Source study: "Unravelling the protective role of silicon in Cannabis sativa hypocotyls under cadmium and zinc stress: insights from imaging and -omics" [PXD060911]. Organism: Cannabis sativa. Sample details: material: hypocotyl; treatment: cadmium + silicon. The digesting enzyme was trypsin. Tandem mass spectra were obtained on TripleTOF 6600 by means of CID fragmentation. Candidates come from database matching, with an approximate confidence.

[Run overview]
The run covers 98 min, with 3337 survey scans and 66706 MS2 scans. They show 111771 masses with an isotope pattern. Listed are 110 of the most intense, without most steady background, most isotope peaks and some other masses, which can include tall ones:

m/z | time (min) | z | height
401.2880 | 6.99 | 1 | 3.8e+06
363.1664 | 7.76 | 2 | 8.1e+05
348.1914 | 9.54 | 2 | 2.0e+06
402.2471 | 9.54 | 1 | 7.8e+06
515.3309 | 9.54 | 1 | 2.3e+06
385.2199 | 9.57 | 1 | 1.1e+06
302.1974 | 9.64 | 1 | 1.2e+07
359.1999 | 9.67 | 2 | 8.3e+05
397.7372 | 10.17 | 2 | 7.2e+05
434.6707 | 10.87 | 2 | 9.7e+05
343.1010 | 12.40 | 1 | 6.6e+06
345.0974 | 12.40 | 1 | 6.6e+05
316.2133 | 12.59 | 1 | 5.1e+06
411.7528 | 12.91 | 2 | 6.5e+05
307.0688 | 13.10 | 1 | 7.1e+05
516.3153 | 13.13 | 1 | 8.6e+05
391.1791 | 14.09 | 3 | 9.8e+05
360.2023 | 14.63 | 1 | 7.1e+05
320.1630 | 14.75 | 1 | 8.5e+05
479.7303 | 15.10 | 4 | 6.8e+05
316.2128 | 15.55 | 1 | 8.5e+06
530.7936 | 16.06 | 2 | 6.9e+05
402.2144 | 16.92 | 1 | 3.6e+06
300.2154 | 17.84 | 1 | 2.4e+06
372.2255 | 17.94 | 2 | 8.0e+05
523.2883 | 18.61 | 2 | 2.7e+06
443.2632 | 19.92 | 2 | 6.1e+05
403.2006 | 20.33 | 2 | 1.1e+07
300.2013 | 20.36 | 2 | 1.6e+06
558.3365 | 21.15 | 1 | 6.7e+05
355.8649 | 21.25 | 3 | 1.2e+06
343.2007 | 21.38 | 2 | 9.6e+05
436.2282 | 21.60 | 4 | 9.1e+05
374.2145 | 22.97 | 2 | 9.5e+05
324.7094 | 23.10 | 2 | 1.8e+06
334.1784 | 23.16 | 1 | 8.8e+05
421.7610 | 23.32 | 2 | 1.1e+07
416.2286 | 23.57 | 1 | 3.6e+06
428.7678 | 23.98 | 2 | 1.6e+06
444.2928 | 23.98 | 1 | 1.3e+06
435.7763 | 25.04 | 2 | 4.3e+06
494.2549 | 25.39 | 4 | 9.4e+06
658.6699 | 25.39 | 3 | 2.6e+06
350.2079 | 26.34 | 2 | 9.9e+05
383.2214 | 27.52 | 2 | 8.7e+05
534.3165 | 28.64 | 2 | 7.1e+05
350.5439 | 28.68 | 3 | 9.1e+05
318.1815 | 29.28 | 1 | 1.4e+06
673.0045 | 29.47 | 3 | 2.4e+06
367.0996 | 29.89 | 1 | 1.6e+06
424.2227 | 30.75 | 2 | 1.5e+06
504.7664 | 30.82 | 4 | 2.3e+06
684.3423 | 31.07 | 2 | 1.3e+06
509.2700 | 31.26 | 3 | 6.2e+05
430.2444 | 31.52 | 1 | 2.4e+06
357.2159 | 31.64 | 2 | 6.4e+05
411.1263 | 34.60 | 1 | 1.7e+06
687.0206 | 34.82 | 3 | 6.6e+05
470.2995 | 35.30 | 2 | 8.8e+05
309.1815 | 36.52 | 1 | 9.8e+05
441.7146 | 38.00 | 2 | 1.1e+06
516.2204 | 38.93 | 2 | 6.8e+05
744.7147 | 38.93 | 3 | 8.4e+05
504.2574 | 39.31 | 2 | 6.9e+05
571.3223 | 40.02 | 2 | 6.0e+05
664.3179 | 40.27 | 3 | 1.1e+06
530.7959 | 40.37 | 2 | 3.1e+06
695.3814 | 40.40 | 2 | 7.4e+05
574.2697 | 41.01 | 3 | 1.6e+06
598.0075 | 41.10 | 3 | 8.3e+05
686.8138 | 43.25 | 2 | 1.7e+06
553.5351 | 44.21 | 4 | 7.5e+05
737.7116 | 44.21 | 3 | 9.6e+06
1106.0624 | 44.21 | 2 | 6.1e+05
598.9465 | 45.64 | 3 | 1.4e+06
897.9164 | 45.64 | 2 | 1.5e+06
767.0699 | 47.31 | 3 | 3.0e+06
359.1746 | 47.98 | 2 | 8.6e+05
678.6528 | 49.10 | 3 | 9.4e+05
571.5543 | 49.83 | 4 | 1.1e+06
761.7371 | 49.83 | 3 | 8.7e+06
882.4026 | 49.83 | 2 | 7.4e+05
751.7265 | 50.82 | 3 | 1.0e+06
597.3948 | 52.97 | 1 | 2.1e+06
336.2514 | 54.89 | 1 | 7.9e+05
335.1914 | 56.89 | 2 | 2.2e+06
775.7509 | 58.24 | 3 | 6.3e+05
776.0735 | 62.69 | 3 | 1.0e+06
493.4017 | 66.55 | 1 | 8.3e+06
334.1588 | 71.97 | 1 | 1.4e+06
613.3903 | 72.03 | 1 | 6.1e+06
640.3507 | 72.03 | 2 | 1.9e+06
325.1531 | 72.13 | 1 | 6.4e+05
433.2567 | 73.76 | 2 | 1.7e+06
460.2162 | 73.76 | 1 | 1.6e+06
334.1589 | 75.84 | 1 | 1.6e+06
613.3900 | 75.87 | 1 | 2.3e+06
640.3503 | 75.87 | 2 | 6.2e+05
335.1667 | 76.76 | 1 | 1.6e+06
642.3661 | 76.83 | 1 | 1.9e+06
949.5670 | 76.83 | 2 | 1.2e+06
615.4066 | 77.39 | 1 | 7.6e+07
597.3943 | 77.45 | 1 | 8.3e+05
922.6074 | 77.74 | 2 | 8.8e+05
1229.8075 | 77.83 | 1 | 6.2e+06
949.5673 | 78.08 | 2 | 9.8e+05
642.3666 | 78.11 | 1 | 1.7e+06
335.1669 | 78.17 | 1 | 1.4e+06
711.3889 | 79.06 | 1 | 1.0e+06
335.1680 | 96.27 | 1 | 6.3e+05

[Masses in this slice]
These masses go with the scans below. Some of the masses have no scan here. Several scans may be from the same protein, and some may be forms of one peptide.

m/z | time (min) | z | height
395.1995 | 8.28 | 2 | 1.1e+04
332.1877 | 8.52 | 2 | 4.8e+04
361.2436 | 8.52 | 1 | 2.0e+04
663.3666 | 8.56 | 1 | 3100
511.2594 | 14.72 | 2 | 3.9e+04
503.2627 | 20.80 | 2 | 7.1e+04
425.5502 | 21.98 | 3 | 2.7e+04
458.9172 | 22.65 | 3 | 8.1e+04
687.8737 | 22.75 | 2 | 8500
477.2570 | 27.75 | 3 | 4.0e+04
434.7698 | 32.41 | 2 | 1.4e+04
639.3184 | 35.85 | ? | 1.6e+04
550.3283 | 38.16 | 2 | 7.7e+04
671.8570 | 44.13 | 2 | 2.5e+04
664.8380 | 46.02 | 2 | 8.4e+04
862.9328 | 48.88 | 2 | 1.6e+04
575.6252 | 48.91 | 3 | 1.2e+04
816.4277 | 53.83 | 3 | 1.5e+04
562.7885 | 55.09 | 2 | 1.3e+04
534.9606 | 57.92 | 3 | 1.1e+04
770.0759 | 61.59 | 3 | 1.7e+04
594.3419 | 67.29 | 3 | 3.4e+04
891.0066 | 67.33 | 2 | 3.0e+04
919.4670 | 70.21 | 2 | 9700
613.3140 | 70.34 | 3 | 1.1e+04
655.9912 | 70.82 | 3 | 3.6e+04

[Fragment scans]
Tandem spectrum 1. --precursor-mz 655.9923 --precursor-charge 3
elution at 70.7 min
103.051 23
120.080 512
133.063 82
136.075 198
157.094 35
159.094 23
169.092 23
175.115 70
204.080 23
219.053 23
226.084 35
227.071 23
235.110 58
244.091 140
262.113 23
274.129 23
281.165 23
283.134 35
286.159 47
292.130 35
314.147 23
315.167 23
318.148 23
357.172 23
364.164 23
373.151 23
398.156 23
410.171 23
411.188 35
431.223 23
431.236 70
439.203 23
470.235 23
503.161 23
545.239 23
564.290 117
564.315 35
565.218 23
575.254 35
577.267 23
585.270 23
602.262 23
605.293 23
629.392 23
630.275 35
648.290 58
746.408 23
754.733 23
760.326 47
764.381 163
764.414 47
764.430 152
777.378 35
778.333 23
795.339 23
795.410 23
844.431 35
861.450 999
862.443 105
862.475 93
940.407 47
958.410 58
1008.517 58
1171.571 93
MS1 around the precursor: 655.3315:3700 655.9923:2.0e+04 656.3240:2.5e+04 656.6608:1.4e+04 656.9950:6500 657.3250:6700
First choice: DQIGSFFYFPSINFQR
Confidence in the match: 90%
Not ruled out: DQIGSFFYFPSLNFQR - 5%
Leucine and isoleucine cannot be told apart here.
Protein: Monocopper oxidase-like protein SKS1 (A0A803NVS3)
What each peak is (first sequence): y(7) at 861.450; imm F at 120.080; imm Y at 136.075; b(2) at 244.091; y(4) at 564.290; y(9) at 1171.571; y(1) at 175.115; y(7)++ at 431.236; b(6) at 648.290; b(8) at 958.410; y(8) at 1008.517; y(6) at 764.414; b(8)-H2O at 940.407; b(2)-H2O at 226.084; b(6)-H2O at 630.275; y(7)-NH3 at 844.431; y(4)-NH3++ at 274.129; b(3) at 357.172; b(7)-NH3 at 778.333

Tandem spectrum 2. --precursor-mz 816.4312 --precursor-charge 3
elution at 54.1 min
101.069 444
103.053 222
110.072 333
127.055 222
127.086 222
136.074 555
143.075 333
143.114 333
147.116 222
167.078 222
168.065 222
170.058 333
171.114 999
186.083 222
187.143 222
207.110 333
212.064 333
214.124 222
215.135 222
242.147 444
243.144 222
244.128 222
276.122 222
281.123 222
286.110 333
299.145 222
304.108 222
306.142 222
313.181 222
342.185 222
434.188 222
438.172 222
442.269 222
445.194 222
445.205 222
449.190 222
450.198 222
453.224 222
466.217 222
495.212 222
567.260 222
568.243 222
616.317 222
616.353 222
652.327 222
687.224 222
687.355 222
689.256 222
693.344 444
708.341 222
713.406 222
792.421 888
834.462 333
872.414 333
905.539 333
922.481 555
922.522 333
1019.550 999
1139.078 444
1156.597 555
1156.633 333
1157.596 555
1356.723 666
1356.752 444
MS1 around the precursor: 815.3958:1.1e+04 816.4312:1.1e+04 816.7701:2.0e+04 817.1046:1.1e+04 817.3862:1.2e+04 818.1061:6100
First choice: VAAAQYASDTISLHNIVQNIYR
Confidence in the match: 90%
Not ruled out: none found
Protein: Heparanase-like protein 3 (F8388_004431, A0A7J6HA39)
What each peak is: b(2) at 171.114; y(8) at 1019.550; y(6) at 792.421; imm Y at 136.074; y(16)++ at 922.481; imm Q at 101.069; b(3) at 242.147; y(20)++ at 1139.078; y(11) at 1356.752; imm H at 110.072; y(14)-H2O++ at 834.462; y(9) at 1156.633; b(4) at 313.181; internal QYAS at 450.198

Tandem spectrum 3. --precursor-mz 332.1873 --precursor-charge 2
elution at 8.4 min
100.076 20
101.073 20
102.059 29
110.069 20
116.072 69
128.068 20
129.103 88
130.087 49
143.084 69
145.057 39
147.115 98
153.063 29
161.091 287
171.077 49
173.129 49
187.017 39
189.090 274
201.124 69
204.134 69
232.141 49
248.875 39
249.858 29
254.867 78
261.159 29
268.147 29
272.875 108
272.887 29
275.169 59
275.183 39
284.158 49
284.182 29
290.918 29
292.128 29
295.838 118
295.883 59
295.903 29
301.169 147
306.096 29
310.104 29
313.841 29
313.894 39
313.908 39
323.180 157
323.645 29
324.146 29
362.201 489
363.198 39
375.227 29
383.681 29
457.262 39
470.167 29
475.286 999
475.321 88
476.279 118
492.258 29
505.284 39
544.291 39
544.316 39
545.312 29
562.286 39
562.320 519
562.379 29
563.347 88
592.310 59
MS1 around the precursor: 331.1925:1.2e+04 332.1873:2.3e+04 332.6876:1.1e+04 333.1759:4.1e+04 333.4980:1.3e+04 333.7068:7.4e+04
First choice: TSLSAGK
Confidence in the match: 95%
Not ruled out: none found
Protein: Monocopper oxidase-like protein SKS1 (A0A803NVS3)
What each peak is: y(5) at 475.286; y(6) at 562.320; y(4) at 362.201; a(2) at 161.091; b(2) at 189.090; prec-H2O++ at 323.180; y(1) at 147.115; y(1)-H2O at 129.103; internal SL at 201.124; y(2) at 204.134; y(3) at 275.169; y(1)-NH3 at 130.087; b(2)-H2O at 171.077; internal SL-CO at 173.129; b(3)-H2O at 284.158; y(6)-H2O at 544.316

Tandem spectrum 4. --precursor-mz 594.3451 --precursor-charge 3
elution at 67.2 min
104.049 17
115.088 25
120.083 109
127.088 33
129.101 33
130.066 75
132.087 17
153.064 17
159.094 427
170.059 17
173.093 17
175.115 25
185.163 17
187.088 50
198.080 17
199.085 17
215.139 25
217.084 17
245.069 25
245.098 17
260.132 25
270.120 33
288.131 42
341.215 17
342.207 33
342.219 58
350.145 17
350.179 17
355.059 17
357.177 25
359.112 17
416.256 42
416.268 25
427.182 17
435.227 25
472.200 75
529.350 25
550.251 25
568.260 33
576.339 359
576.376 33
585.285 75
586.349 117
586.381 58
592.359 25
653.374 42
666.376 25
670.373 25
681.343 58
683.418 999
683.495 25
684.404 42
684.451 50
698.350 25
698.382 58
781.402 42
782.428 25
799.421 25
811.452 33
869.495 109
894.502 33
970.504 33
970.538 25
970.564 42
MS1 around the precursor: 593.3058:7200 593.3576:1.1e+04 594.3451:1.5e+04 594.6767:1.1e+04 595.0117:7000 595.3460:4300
First choice: LDENLLITWPGIQLR
Confidence in the match: 90%
Not ruled out: none found
Protein: Monocopper oxidase-like protein SKS1 (A0A803NVS3)
What each peak is: y(6) at 683.418; imm W at 159.094; y(7) at 869.495; b(4) at 472.200; b(5) at 585.285; y(6)++ at 342.219; b(6)-NH3 at 681.343; b(6) at 698.382; internal TW at 288.131; y(3) at 416.256; internal TW-H2O at 270.120; b(5)-NH3 at 568.260; b(7) at 811.452; b(8)-H2O at 894.502; y(1) at 175.115; internal IT at 215.139; internal ENL at 357.177; y(4) at 529.350; a(6) at 670.373; y(8) at 970.538; internal NLL at 341.215

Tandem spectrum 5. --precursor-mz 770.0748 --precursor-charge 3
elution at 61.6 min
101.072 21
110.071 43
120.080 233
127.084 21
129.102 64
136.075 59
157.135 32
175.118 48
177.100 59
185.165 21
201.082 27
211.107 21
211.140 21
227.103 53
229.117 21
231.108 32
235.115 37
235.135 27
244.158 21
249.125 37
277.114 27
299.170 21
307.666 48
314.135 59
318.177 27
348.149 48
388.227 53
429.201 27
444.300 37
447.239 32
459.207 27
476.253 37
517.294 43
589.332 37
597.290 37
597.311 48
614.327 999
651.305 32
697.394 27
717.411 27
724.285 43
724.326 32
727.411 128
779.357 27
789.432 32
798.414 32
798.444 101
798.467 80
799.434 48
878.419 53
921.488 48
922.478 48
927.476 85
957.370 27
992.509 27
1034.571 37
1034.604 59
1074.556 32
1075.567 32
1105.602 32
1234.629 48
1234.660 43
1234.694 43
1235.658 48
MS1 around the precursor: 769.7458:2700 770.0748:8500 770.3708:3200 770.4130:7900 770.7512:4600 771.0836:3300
First choice: GFLQPHQIIAEFEAIPEVNR
Confidence in the match: 99%
Not ruled out: none found
Protein: Sucrose synthase (F8388_002413, A0A7J6GJ42)
What each peak is: y(5) at 614.327; imm F at 120.080; y(6) at 727.411; y(7) at 798.444; y(8) at 927.476; a(2) at 177.100; internal PE at 227.103; y(3) at 388.227; y(1) at 175.118; y(5)++ at 307.666; b(8) at 921.488; b(11) isotope at 1235.658; imm H at 110.071; b(11) at 1234.660; y(5)-NH3 at 597.290; b(9) at 1034.571; y(9) at 1074.556; y(9) isotope at 1075.567; b(10) at 1105.602; b(3) at 318.177; imm Q at 101.072; internal EV-H2O at 211.107; internal EV at 229.117

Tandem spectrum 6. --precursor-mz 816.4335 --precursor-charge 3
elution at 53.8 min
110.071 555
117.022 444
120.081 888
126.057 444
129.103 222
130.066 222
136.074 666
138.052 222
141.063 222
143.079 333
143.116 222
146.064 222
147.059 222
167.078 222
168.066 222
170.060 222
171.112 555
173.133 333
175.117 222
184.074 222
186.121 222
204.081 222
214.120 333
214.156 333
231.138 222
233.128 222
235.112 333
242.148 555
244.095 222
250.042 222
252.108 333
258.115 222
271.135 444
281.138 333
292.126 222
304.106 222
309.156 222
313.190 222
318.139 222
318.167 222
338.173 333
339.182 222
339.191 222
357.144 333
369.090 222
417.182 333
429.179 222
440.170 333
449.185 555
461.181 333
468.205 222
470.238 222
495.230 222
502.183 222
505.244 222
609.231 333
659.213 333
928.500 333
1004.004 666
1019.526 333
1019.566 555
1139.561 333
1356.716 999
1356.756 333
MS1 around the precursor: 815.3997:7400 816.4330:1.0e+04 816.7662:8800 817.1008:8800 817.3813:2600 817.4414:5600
The same precursor as scan 2 and at about the same time. Shared peaks include scan 2's b(2), b(3), b(4), y(8) and y(11).
First choice: VAAAQYASDTISLHNIVQNIYR
Confidence in the match: 90%
Not ruled out: none found
Protein: Heparanase-like protein 3 (F8388_004431, A0A7J6HA39)
What each peak is: imm Y at 136.074; y(17)++ at 1004.004; imm H at 110.071; b(2) at 171.112; b(3) at 242.148; y(8) at 1019.566; internal AAA at 214.120; a(3) at 214.156; y(11) at 1356.756; a(2) at 143.116; y(1) at 175.117; b(4) at 313.190

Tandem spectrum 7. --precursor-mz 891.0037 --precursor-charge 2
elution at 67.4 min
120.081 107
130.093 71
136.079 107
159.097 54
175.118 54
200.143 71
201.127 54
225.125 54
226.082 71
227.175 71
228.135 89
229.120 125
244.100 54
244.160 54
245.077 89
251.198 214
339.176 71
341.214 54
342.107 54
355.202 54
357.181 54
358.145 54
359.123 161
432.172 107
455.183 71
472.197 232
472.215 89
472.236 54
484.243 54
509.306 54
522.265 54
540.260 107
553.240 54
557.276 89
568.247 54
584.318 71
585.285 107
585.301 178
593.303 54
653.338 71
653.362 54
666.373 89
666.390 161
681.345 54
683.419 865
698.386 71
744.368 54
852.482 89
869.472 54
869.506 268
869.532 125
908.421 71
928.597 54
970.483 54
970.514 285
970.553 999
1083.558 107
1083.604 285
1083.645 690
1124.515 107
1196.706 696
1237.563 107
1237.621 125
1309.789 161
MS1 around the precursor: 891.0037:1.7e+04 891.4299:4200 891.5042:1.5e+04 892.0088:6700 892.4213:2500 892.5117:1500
The same neutral mass as scan 4, at another charge and at about the same time. Recurring here: that scan's b(4), b(5), y(1), y(6), y(7) and y(8).
First choice: LDENLLITWPGIQLR
Confidence in the match: 99%
Not ruled out: none found
Protein: Monocopper oxidase-like protein SKS1 (A0A803NVS3)
What each peak is: y(8) at 970.553; y(6) at 683.419; y(10) at 1196.706; y(9) at 1083.645; y(7) at 869.506; b(4) at 472.197; y(6)-NH3 at 666.390; y(11) at 1309.789; b(2) at 229.120; b(5) at 585.285; internal NL at 228.135; internal DE at 245.077; y(7)-NH3 at 852.482; internal LL at 227.175; b(4)-NH3 at 455.183; y(1) at 175.118; a(2) at 201.127; internal PGIQL at 509.306; b(6)-NH3 at 681.345

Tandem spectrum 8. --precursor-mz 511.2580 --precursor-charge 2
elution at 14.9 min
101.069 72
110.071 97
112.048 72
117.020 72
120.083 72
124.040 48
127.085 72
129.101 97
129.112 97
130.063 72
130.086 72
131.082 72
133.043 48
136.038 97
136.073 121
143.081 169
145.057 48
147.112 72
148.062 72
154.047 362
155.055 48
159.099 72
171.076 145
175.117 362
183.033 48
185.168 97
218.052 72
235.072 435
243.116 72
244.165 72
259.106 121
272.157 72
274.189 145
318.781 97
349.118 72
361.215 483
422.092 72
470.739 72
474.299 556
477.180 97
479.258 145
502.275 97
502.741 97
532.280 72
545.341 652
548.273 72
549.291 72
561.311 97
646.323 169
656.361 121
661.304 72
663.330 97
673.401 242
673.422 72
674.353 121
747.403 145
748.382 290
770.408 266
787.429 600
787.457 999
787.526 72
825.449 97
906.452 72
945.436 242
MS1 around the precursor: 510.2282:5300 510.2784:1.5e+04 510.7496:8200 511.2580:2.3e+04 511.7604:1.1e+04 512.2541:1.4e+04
First choice: SM[Oxidation]NQALSVR
Confidence in the match: 99%
Not ruled out: none found
Protein: Monocopper oxidase-like protein SKS1 (A0A803NVS3)
What each peak is: y(5) at 545.341; y(7) at 787.429; y(4) at 474.299; y(3) at 361.215; b(2) at 235.072; y(1) at 175.117; y(7)-NH3 at 770.408; y(6) at 673.401; b(2)-CH4SO at 171.076; y(2) at 274.189; prec-CH4SO++ at 479.258; y(6)-NH3 at 656.361; b(4) at 477.180; prec-NH3++ at 502.741; b(3) at 349.118; b(6) at 661.304

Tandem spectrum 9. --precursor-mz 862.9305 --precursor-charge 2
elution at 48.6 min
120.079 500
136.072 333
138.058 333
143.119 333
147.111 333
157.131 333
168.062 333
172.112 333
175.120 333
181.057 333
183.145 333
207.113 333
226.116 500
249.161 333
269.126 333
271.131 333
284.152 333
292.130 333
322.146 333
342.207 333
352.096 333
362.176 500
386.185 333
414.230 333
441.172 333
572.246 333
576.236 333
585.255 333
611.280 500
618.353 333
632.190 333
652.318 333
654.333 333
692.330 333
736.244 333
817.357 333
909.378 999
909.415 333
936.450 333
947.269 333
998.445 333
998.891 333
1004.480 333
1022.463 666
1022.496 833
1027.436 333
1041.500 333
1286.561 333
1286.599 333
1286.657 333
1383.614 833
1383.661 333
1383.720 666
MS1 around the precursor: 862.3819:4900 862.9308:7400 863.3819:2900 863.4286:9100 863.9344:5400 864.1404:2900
First choice: ILDPTYLDGEANTFR
Confidence in the match: 90%
Not ruled out: none found
Protein: Heparanase-like protein 3 (F8388_004431, A0A7J6HA39)
What each peak is: y(9) at 1022.496; imm F at 120.079; y(1) at 175.120; b(3) at 342.207; y(12)++ at 692.330; y(8) at 909.415; y(9)-H2O at 1004.480; y(11) at 1286.599; y(12) at 1383.661

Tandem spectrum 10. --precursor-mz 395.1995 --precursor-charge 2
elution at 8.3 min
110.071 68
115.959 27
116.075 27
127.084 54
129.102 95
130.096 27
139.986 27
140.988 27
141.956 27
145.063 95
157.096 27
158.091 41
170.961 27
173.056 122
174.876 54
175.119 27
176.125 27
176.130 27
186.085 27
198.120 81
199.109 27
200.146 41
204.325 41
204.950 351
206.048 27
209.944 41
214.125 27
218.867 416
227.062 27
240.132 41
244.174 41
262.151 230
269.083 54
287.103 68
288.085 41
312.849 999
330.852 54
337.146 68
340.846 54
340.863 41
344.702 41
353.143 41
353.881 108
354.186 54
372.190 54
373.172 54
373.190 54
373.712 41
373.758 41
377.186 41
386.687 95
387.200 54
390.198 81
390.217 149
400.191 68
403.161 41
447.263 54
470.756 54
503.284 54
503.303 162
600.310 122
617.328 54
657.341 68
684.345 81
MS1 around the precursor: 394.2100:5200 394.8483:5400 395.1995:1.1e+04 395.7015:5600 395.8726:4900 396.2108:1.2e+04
First choice: DGNLQSR
Confidence in the match: 70%
Not ruled out: none found
Protein: Heparanase-like protein 3 (F8388_004431, A0A7J6HA39), if the peptide is right
What each peak is: y(2) at 262.151; y(4) at 503.303; y(3) at 390.217; b(2) at 173.056; y(5)-NH3 at 600.310; a(2) at 145.063; prec-NH3++ at 386.687; b(3) at 287.103; b(4) at 400.191; y(6)-NH3 at 657.341; b(3)-H2O at 269.083; a(4) at 372.190; y(3)-NH3 at 373.190; y(5) at 617.328; y(1)-NH3 at 158.091; y(1) at 175.119

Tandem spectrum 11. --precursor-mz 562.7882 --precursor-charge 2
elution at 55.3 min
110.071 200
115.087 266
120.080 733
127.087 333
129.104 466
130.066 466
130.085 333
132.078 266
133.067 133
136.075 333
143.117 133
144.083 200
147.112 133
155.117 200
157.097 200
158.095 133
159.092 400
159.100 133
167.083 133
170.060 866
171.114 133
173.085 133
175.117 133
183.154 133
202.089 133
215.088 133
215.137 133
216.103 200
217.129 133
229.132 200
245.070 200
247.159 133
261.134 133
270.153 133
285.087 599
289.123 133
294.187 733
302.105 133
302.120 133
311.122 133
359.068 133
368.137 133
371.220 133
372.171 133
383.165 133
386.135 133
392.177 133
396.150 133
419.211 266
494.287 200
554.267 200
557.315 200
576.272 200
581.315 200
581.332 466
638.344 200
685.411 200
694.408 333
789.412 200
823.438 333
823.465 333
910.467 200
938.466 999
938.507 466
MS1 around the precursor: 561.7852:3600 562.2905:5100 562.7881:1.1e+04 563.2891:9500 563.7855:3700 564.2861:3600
First choice: WDELSSLFK
Confidence in the match: 99%
Not ruled out: none found
Protein: Heparanase-like protein 3 (F8388_004431, A0A7J6HA39)
What each peak is: y(8) at 938.466; imm F at 120.080; y(2) at 294.187; y(1)-H2O at 129.104; y(5) at 581.332; imm W at 159.092; y(1)-NH3 at 130.085; y(6) at 694.408; y(7) at 823.465; prec-NH3++ at 554.267; y(1) at 147.112

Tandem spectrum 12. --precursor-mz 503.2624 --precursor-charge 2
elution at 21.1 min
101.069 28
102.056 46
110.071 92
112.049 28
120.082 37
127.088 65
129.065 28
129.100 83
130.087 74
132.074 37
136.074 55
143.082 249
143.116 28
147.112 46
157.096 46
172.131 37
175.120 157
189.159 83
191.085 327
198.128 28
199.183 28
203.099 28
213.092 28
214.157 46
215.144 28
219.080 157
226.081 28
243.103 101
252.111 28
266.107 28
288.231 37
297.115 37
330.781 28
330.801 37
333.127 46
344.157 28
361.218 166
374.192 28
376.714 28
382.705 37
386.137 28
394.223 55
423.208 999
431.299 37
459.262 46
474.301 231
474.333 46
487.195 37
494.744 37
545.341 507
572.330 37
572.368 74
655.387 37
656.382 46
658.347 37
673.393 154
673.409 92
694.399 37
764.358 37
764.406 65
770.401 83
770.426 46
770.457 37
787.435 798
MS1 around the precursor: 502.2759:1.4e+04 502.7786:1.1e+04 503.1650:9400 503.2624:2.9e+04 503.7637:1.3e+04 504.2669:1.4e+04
Relative to scan 8, the neutral mass is about 15.99 Da lighter. Recurring here: scan 8's y(1), y(3), y(4), y(5), y(6) and y(7). Shifted by that mass: scan 8's b(2) to 219.080, b(3) to 333.127.
First choice: SMNQALSVR
Confidence in the match: 99%
Not ruled out: none found
Protein: Monocopper oxidase-like protein SKS1 (A0A803NVS3)
What each peak is: y(7) at 787.435; y(5) at 545.341; a(2) at 191.085; y(4) at 474.301; y(3) at 361.218; y(1) at 175.120; b(2) at 219.080; y(6) at 673.393; y(7)++ at 394.223; b(3) at 333.127; y(6)-NH3 at 656.382; y(7)-NH3 at 770.426; prec-NH3++ at 494.744; y(6)-H2O at 655.387; imm Q at 101.069

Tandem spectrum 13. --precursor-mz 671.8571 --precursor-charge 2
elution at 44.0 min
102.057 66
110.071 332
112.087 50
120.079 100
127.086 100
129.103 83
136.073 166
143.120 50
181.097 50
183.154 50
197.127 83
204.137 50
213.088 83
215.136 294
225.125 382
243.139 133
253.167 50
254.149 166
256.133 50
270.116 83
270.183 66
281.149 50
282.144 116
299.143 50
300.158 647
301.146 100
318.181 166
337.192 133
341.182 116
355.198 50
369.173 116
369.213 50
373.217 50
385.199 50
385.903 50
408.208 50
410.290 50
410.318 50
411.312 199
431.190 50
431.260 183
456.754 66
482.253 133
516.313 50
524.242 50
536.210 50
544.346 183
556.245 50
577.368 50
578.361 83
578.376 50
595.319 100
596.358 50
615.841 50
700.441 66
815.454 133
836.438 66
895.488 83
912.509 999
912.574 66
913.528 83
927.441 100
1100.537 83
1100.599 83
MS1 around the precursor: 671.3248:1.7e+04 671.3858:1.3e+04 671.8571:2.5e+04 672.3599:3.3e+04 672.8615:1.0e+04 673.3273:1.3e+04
First choice: ELGMPDGVLINGK
Confidence in the match: 99%
Not ruled out: none found
Protein: Monocopper oxidase-like protein SKS1 (A0A803NVS3)
What each peak is: y(9) at 912.509; b(3) at 300.158; b(2)-H2O at 225.125; a(2) at 215.136; y(4) at 431.260; y(5) at 544.346; y(3) at 318.181; y(8) at 815.454; b(3)-H2O at 282.144; y(3)-NH3 at 301.146; y(1)-H2O at 129.103; internal PD at 213.088; y(9)-NH3 at 895.488; y(11) at 1100.599; internal GVL at 270.183; y(9)++ at 456.754; y(7) at 700.441; y(2) at 204.137; b(4) at 431.190

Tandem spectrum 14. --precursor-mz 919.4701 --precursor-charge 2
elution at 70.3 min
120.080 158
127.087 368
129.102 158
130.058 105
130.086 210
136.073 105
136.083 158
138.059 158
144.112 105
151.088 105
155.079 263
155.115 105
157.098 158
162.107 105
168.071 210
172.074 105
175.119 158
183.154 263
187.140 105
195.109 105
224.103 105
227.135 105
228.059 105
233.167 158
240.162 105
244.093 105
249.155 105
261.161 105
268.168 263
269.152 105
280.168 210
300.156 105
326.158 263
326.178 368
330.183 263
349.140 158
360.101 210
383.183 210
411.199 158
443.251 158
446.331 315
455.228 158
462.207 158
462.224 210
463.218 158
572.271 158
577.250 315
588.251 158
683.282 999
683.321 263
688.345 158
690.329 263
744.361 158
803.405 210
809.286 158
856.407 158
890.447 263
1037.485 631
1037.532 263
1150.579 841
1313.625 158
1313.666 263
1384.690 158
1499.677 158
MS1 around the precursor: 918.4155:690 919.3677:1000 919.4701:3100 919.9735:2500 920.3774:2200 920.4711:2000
First choice: AGPIDAYLFSLIDEDAK
Confidence in the match: 99%
Not ruled out: none found
Protein: glucan endo-1,3-beta-D-glucosidase (LOC115713942, A0A803PBF7)
What each peak is: y(10) at 1150.579; y(5) at 577.250; internal GPI at 268.168; y(6) at 690.329; y(8) at 890.447; y(9) at 1037.532; y(11) at 1313.666; y(1)-NH3 at 130.086; y(4) at 462.224; y(7) at 803.405; imm F at 120.080; y(1)-H2O at 129.102; internal IDAY at 463.218; y(12) at 1384.690; imm Y at 136.073; internal IDA at 300.156

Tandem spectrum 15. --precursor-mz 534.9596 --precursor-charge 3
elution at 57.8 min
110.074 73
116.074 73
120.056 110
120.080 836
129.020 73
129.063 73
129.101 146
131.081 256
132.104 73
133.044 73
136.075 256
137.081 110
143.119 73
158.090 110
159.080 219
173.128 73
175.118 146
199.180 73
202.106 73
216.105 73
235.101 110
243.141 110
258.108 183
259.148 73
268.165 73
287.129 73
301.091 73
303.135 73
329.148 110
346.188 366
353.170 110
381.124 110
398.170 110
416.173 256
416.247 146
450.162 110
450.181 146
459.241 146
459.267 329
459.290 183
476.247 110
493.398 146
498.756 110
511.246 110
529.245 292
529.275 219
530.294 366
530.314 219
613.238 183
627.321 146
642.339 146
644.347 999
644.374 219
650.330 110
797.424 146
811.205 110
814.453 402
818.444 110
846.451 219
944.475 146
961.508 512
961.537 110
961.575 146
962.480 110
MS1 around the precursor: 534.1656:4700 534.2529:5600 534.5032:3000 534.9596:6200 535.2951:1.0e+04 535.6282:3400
First choice: SAGAEIIFGLNALNGR
Confidence in the match: 99%
Not ruled out: none found
Protein: Heparanase-like protein 3 (F8388_004431, A0A7J6HA39)
What each peak is: y(6) at 644.347; imm F at 120.080; y(9) at 961.508; y(8) at 814.453; y(3) at 346.188; y(4) at 459.267; a(2) at 131.081; b(5) at 416.173; prec-NH3+++ at 529.275; y(5) at 530.314; b(9) at 846.451; internal GAE at 258.108; y(1) at 175.118; y(6)-NH3 at 627.321; b(7) at 642.339; y(8)-NH3 at 797.424; y(1)-NH3 at 158.090; internal AGAE at 329.148; b(5)-H2O at 398.170; b(6)-H2O at 511.246; a(9) at 818.444

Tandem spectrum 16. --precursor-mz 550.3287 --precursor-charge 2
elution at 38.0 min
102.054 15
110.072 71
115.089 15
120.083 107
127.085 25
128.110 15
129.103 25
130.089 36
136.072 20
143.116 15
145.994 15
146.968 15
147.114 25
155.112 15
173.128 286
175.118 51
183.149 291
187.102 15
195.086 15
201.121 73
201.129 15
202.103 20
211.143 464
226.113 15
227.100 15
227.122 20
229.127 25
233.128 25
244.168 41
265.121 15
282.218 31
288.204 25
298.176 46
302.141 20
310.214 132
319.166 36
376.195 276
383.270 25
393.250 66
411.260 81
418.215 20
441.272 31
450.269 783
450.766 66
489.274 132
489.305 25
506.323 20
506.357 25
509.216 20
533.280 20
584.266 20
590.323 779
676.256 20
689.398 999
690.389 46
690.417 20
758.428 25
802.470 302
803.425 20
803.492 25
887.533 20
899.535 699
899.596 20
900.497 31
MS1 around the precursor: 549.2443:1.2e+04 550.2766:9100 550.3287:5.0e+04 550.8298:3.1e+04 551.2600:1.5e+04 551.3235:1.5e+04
First choice: SLPLVTIGGSR
Confidence in the match: 99%
Not ruled out: none found
Protein: Monocopper oxidase-like protein SKS1 (A0A803NVS3)
What each peak is: y(7) at 689.398; y(9)++ at 450.269; y(6) at 590.323; y(9) at 899.535; internal LP at 211.143; y(8) at 802.470; internal LP-CO at 183.149; a(2) at 173.128; y(4) at 376.195; internal PLV at 310.214; y(5) at 489.274; b(4) at 411.260; b(2) at 201.121; b(4)-H2O at 393.250; y(1) at 175.118; b(3) at 298.176; y(3) at 319.166; y(9)-H2O++ at 441.272; y(3)-NH3 at 302.141

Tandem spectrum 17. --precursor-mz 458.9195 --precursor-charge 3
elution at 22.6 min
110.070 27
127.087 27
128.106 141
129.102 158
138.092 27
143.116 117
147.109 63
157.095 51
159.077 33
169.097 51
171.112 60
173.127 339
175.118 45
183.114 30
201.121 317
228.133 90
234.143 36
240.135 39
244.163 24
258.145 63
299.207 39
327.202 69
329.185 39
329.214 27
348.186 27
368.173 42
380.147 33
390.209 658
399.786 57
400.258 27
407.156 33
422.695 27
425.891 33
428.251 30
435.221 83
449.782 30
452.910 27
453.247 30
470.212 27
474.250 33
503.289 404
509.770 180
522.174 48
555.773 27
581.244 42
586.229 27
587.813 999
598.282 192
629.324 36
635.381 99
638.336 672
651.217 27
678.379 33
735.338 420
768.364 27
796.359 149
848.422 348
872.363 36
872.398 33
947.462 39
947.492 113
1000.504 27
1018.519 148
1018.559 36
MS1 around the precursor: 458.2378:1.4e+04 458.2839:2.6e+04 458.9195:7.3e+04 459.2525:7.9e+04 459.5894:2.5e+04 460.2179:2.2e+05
First choice: VTGVAVLHYSNSK
Confidence in the match: 99%
Not ruled out: none found
Protein: Monocopper oxidase-like protein SKS1 (A0A803NVS3)
What each peak is: y(11)++ at 587.813; y(12)++ at 638.336; y(6) at 735.338; y(7) at 848.422; a(2) at 173.127; b(2) at 201.121; y(5) at 598.282; y(9)++ at 509.770; y(1)-H2O at 129.102; y(9) at 1018.519; internal VA-CO at 143.116; y(8) at 947.492; internal GVA at 228.133; y(4) at 435.221; internal GVAV at 327.202; b(3) at 258.145; internal VA at 171.112; internal GV at 157.095; y(6)++ at 368.173; b(3)-H2O at 240.135; y(2) at 234.143; y(12)-H2O++ at 629.324; internal TG at 159.077; y(12)+++ at 425.891; y(8)++ at 474.250; b(2)-H2O at 183.114; b(5) at 428.251; prec-NH3+++ at 453.247; imm H at 110.070; y(3) at 348.186; prec-H2O+++ at 452.910; y(9)-H2O at 1000.504

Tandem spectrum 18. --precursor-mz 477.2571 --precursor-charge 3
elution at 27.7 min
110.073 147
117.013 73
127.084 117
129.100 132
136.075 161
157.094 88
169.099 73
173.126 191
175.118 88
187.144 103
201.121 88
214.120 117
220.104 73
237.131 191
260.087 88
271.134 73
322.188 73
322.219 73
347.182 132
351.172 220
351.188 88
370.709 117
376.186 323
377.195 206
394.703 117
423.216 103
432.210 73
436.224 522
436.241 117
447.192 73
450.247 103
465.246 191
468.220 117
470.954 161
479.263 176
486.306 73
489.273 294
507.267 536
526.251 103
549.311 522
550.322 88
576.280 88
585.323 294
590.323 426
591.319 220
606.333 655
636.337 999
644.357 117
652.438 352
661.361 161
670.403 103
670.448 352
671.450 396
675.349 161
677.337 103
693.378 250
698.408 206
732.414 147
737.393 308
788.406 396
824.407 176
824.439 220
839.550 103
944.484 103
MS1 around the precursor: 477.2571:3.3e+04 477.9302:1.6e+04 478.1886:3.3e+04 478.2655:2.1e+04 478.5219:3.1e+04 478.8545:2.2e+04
First choice: VHNVGVSTSLNFR
Confidence in the match: 99%
Not ruled out: none found
Protein: Monocopper oxidase-like protein SKS1 (A0A803NVS3)
What each peak is: y(5) at 636.337; b(6) at 606.333; b(5) at 507.267; y(3) at 436.224; y(4) at 549.311; y(6) at 737.393; b(7) at 693.378; b(3) at 351.172; y(7) at 824.439; internal SL-CO at 173.126; b(2) at 237.131; b(7)-H2O at 675.349; imm H at 110.073; b(7)++ at 347.182; b(4) at 450.247; y(1) at 175.118; internal SL at 201.121; y(2) at 322.188

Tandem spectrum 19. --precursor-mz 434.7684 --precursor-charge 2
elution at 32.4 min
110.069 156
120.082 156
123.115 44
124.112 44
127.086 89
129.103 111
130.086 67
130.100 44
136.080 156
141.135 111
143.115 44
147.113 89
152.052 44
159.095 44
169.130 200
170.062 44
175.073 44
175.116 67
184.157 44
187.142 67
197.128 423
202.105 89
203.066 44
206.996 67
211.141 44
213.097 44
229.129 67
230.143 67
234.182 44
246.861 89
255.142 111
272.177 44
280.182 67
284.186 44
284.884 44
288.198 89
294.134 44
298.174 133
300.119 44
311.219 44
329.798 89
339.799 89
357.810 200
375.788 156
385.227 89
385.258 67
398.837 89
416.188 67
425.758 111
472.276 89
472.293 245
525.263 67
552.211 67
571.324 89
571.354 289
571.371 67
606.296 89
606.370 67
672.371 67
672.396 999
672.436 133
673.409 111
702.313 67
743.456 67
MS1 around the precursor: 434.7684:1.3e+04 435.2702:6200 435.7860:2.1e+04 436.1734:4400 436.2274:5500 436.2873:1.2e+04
First choice: VPTVPSIR
Confidence in the match: 98%
Not ruled out: none found
Protein: Uncharacterized protein (F8388_025500, A0A7J6G3J5)
What each peak is: y(6) at 672.396; b(2) at 197.128; y(5) at 571.354; y(4) at 472.293; a(2) at 169.130; b(3) at 298.174; prec-H2O++ at 425.758; y(2) at 288.198; y(7)++ at 385.227; y(1) at 175.116

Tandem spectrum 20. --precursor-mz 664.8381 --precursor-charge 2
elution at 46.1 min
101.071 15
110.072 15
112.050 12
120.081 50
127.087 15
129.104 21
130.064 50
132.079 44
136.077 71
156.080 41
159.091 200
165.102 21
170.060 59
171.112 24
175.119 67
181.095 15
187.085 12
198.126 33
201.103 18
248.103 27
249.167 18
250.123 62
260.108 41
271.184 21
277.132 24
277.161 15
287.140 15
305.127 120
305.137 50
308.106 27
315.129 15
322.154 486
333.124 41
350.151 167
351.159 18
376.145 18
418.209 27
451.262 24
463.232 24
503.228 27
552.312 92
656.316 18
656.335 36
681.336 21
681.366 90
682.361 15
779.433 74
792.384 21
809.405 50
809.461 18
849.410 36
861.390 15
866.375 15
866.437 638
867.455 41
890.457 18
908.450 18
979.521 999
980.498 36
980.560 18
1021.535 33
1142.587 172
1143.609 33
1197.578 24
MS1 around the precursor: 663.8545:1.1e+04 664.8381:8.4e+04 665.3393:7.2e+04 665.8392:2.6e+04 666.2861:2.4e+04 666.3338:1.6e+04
First choice: WYLGQETYLR
Confidence in the match: 99%
Not ruled out: none found
Protein: Monocopper oxidase-like protein SKS1 (A0A803NVS3)
What each peak is: y(8) at 979.521; y(7) at 866.437; a(2) at 322.154; imm W at 159.091; y(9) at 1142.587; b(2) at 350.151; y(4) at 552.312; y(5) at 681.366; imm Y at 136.077; y(1) at 175.119; y(6) at 809.405; y(7)-NH3 at 849.410; internal LG at 171.112; y(3) at 451.262; b(3) at 463.232; y(6)-NH3 at 792.384; prec-NH3++ at 656.316; imm Q at 101.071; internal GQE at 315.129; b(7)-NH3 at 861.390

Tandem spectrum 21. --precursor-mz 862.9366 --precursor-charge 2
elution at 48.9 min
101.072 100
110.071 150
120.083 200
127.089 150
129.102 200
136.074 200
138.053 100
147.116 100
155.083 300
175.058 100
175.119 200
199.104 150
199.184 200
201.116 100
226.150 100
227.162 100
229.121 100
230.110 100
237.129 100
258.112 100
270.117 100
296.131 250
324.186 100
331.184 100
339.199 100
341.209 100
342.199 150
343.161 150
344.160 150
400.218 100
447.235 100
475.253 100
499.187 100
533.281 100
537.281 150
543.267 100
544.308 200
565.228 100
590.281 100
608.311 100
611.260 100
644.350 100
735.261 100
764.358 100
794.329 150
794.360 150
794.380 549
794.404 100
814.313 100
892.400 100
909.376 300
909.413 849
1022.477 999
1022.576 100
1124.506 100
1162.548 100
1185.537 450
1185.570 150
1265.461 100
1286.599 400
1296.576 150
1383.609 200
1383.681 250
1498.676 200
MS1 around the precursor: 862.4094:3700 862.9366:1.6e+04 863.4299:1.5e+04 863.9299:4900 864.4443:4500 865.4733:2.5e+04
Same precursor as scan 9 and at about the same time. Shared peaks include that scan's b(3), y(1), y(8), y(9), y(11) and y(12).
First choice: ILDPTYLDGEANTFR
Confidence in the match: 99%
Not ruled out: none found
Protein: Heparanase-like protein 3 (F8388_004431, A0A7J6HA39)
What each peak is: y(9) at 1022.477; y(8) at 909.413; y(7) at 794.380; y(10) at 1185.537; y(11) at 1286.599; y(12) at 1383.681; imm F at 120.083; imm Y at 136.074; y(1) at 175.119; a(2) at 199.184; y(13) at 1498.676; b(3) at 342.199; y(4) at 537.281; b(3)-H2O at 324.186; internal PTYL at 475.253; internal PTYLD at 590.281; y(5) at 608.311

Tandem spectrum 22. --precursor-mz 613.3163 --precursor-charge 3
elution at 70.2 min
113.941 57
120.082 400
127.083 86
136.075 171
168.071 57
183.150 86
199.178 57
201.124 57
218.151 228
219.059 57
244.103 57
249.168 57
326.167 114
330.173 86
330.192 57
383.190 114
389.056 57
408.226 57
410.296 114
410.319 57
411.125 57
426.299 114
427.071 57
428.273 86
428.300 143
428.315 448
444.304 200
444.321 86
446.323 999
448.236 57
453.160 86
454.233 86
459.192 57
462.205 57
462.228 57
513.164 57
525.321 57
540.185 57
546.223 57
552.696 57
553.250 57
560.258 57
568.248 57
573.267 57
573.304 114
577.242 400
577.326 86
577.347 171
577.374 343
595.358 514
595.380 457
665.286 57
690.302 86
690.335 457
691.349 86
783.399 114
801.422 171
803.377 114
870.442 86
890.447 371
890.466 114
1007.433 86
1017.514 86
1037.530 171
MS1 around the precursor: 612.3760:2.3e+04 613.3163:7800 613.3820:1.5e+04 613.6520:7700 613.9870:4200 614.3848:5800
Same neutral mass as scan 14, in a different charge state and at about the same time. Recurring here: that scan's y(4), y(5), y(6), y(8) and y(9).
First choice: AGPIDAYLFSLIDEDAK
Confidence in the match: 90%
Not ruled out: none found
Protein: glucan endo-1,3-beta-D-glucosidase (LOC115713942, A0A803PBF7)
What each peak is: y(6) at 690.335; imm F at 120.082; y(5) at 577.242; y(8) at 890.447; y(2) at 218.151; imm Y at 136.075; b(8) at 801.422; y(9) at 1037.530; b(8)-H2O at 783.399; b(5) at 454.233; b(10)-H2O at 1017.514; y(2)-NH3 at 201.124; y(4) at 462.228

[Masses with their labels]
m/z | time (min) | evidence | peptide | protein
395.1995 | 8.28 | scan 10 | DGNLQSR (uncertain) | Heparanase-like protein 3 (A0A7J6HA39), if the peptide is right
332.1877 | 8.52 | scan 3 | TSLSAGK | Monocopper oxidase-like protein SKS1 (A0A803NVS3)
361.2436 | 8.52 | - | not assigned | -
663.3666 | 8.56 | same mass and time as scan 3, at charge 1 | TSLSAGK | Monocopper oxidase-like protein SKS1 (A0A803NVS3)
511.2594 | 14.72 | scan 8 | SM[Oxidation]NQALSVR | Monocopper oxidase-like protein SKS1 (A0A803NVS3)
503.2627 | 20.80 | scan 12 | SMNQALSVR | Monocopper oxidase-like protein SKS1 (A0A803NVS3)
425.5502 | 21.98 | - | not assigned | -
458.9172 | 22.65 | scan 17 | VTGVAVLHYSNSK | Monocopper oxidase-like protein SKS1 (A0A803NVS3)
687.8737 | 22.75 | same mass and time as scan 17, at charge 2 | VTGVAVLHYSNSK | Monocopper oxidase-like protein SKS1 (A0A803NVS3)
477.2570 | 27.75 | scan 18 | VHNVGVSTSLNFR | Monocopper oxidase-like protein SKS1 (A0A803NVS3)
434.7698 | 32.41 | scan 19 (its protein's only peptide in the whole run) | VPTVPSIR | Uncharacterized protein (A0A7J6G3J5) (rests on one peptide)
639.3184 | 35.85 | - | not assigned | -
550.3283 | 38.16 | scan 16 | SLPLVTIGGSR | Monocopper oxidase-like protein SKS1 (A0A803NVS3)
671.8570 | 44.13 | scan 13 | ELGMPDGVLINGK | Monocopper oxidase-like protein SKS1 (A0A803NVS3)
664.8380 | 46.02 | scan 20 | WYLGQETYLR | Monocopper oxidase-like protein SKS1 (A0A803NVS3)
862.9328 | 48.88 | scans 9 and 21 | ILDPTYLDGEANTFR | Heparanase-like protein 3 (A0A7J6HA39)
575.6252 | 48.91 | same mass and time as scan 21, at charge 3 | ILDPTYLDGEANTFR | Heparanase-like protein 3 (A0A7J6HA39)
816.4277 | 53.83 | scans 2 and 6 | VAAAQYASDTISLHNIVQNIYR | Heparanase-like protein 3 (A0A7J6HA39)
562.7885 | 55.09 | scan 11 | WDELSSLFK | Heparanase-like protein 3 (A0A7J6HA39)
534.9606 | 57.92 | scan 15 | SAGAEIIFGLNALNGR | Heparanase-like protein 3 (A0A7J6HA39)
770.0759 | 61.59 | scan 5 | GFLQPHQIIAEFEAIPEVNR | Sucrose synthase (A0A7J6GJ42)
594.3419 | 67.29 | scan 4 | LDENLLITWPGIQLR | Monocopper oxidase-like protein SKS1 (A0A803NVS3)
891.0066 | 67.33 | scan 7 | LDENLLITWPGIQLR | Monocopper oxidase-like protein SKS1 (A0A803NVS3)
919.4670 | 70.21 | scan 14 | AGPIDAYLFSLIDEDAK | glucan endo-1,3-beta-D-glucosidase (A0A803PBF7)
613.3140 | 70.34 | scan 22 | AGPIDAYLFSLIDEDAK | glucan endo-1,3-beta-D-glucosidase (A0A803PBF7)
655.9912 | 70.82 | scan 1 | DQIGSFFYFPSINFQR | Monocopper oxidase-like protein SKS1 (A0A803NVS3)

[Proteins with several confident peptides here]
- Scans 1, 3, 4, 7, 8, 12, 13, 16, 17, 18 and 20: 9 peptides of Monocopper oxidase-like protein SKS1 (A0A803NVS3). These scans cover residues 80-94, 123-138, 182-201, 232-244, 307-319, 339-347, 378-388 and 524-533 of its 686 residues.
- Scans 2, 6, 9, 11, 15 and 21: 4 peptides of Heparanase-like protein 3 (F8388_004431, A0A7J6HA39). These scans cover residues 148-172, 221-242 and 295-309 of its 557 residues. Scan 10 may belong here too.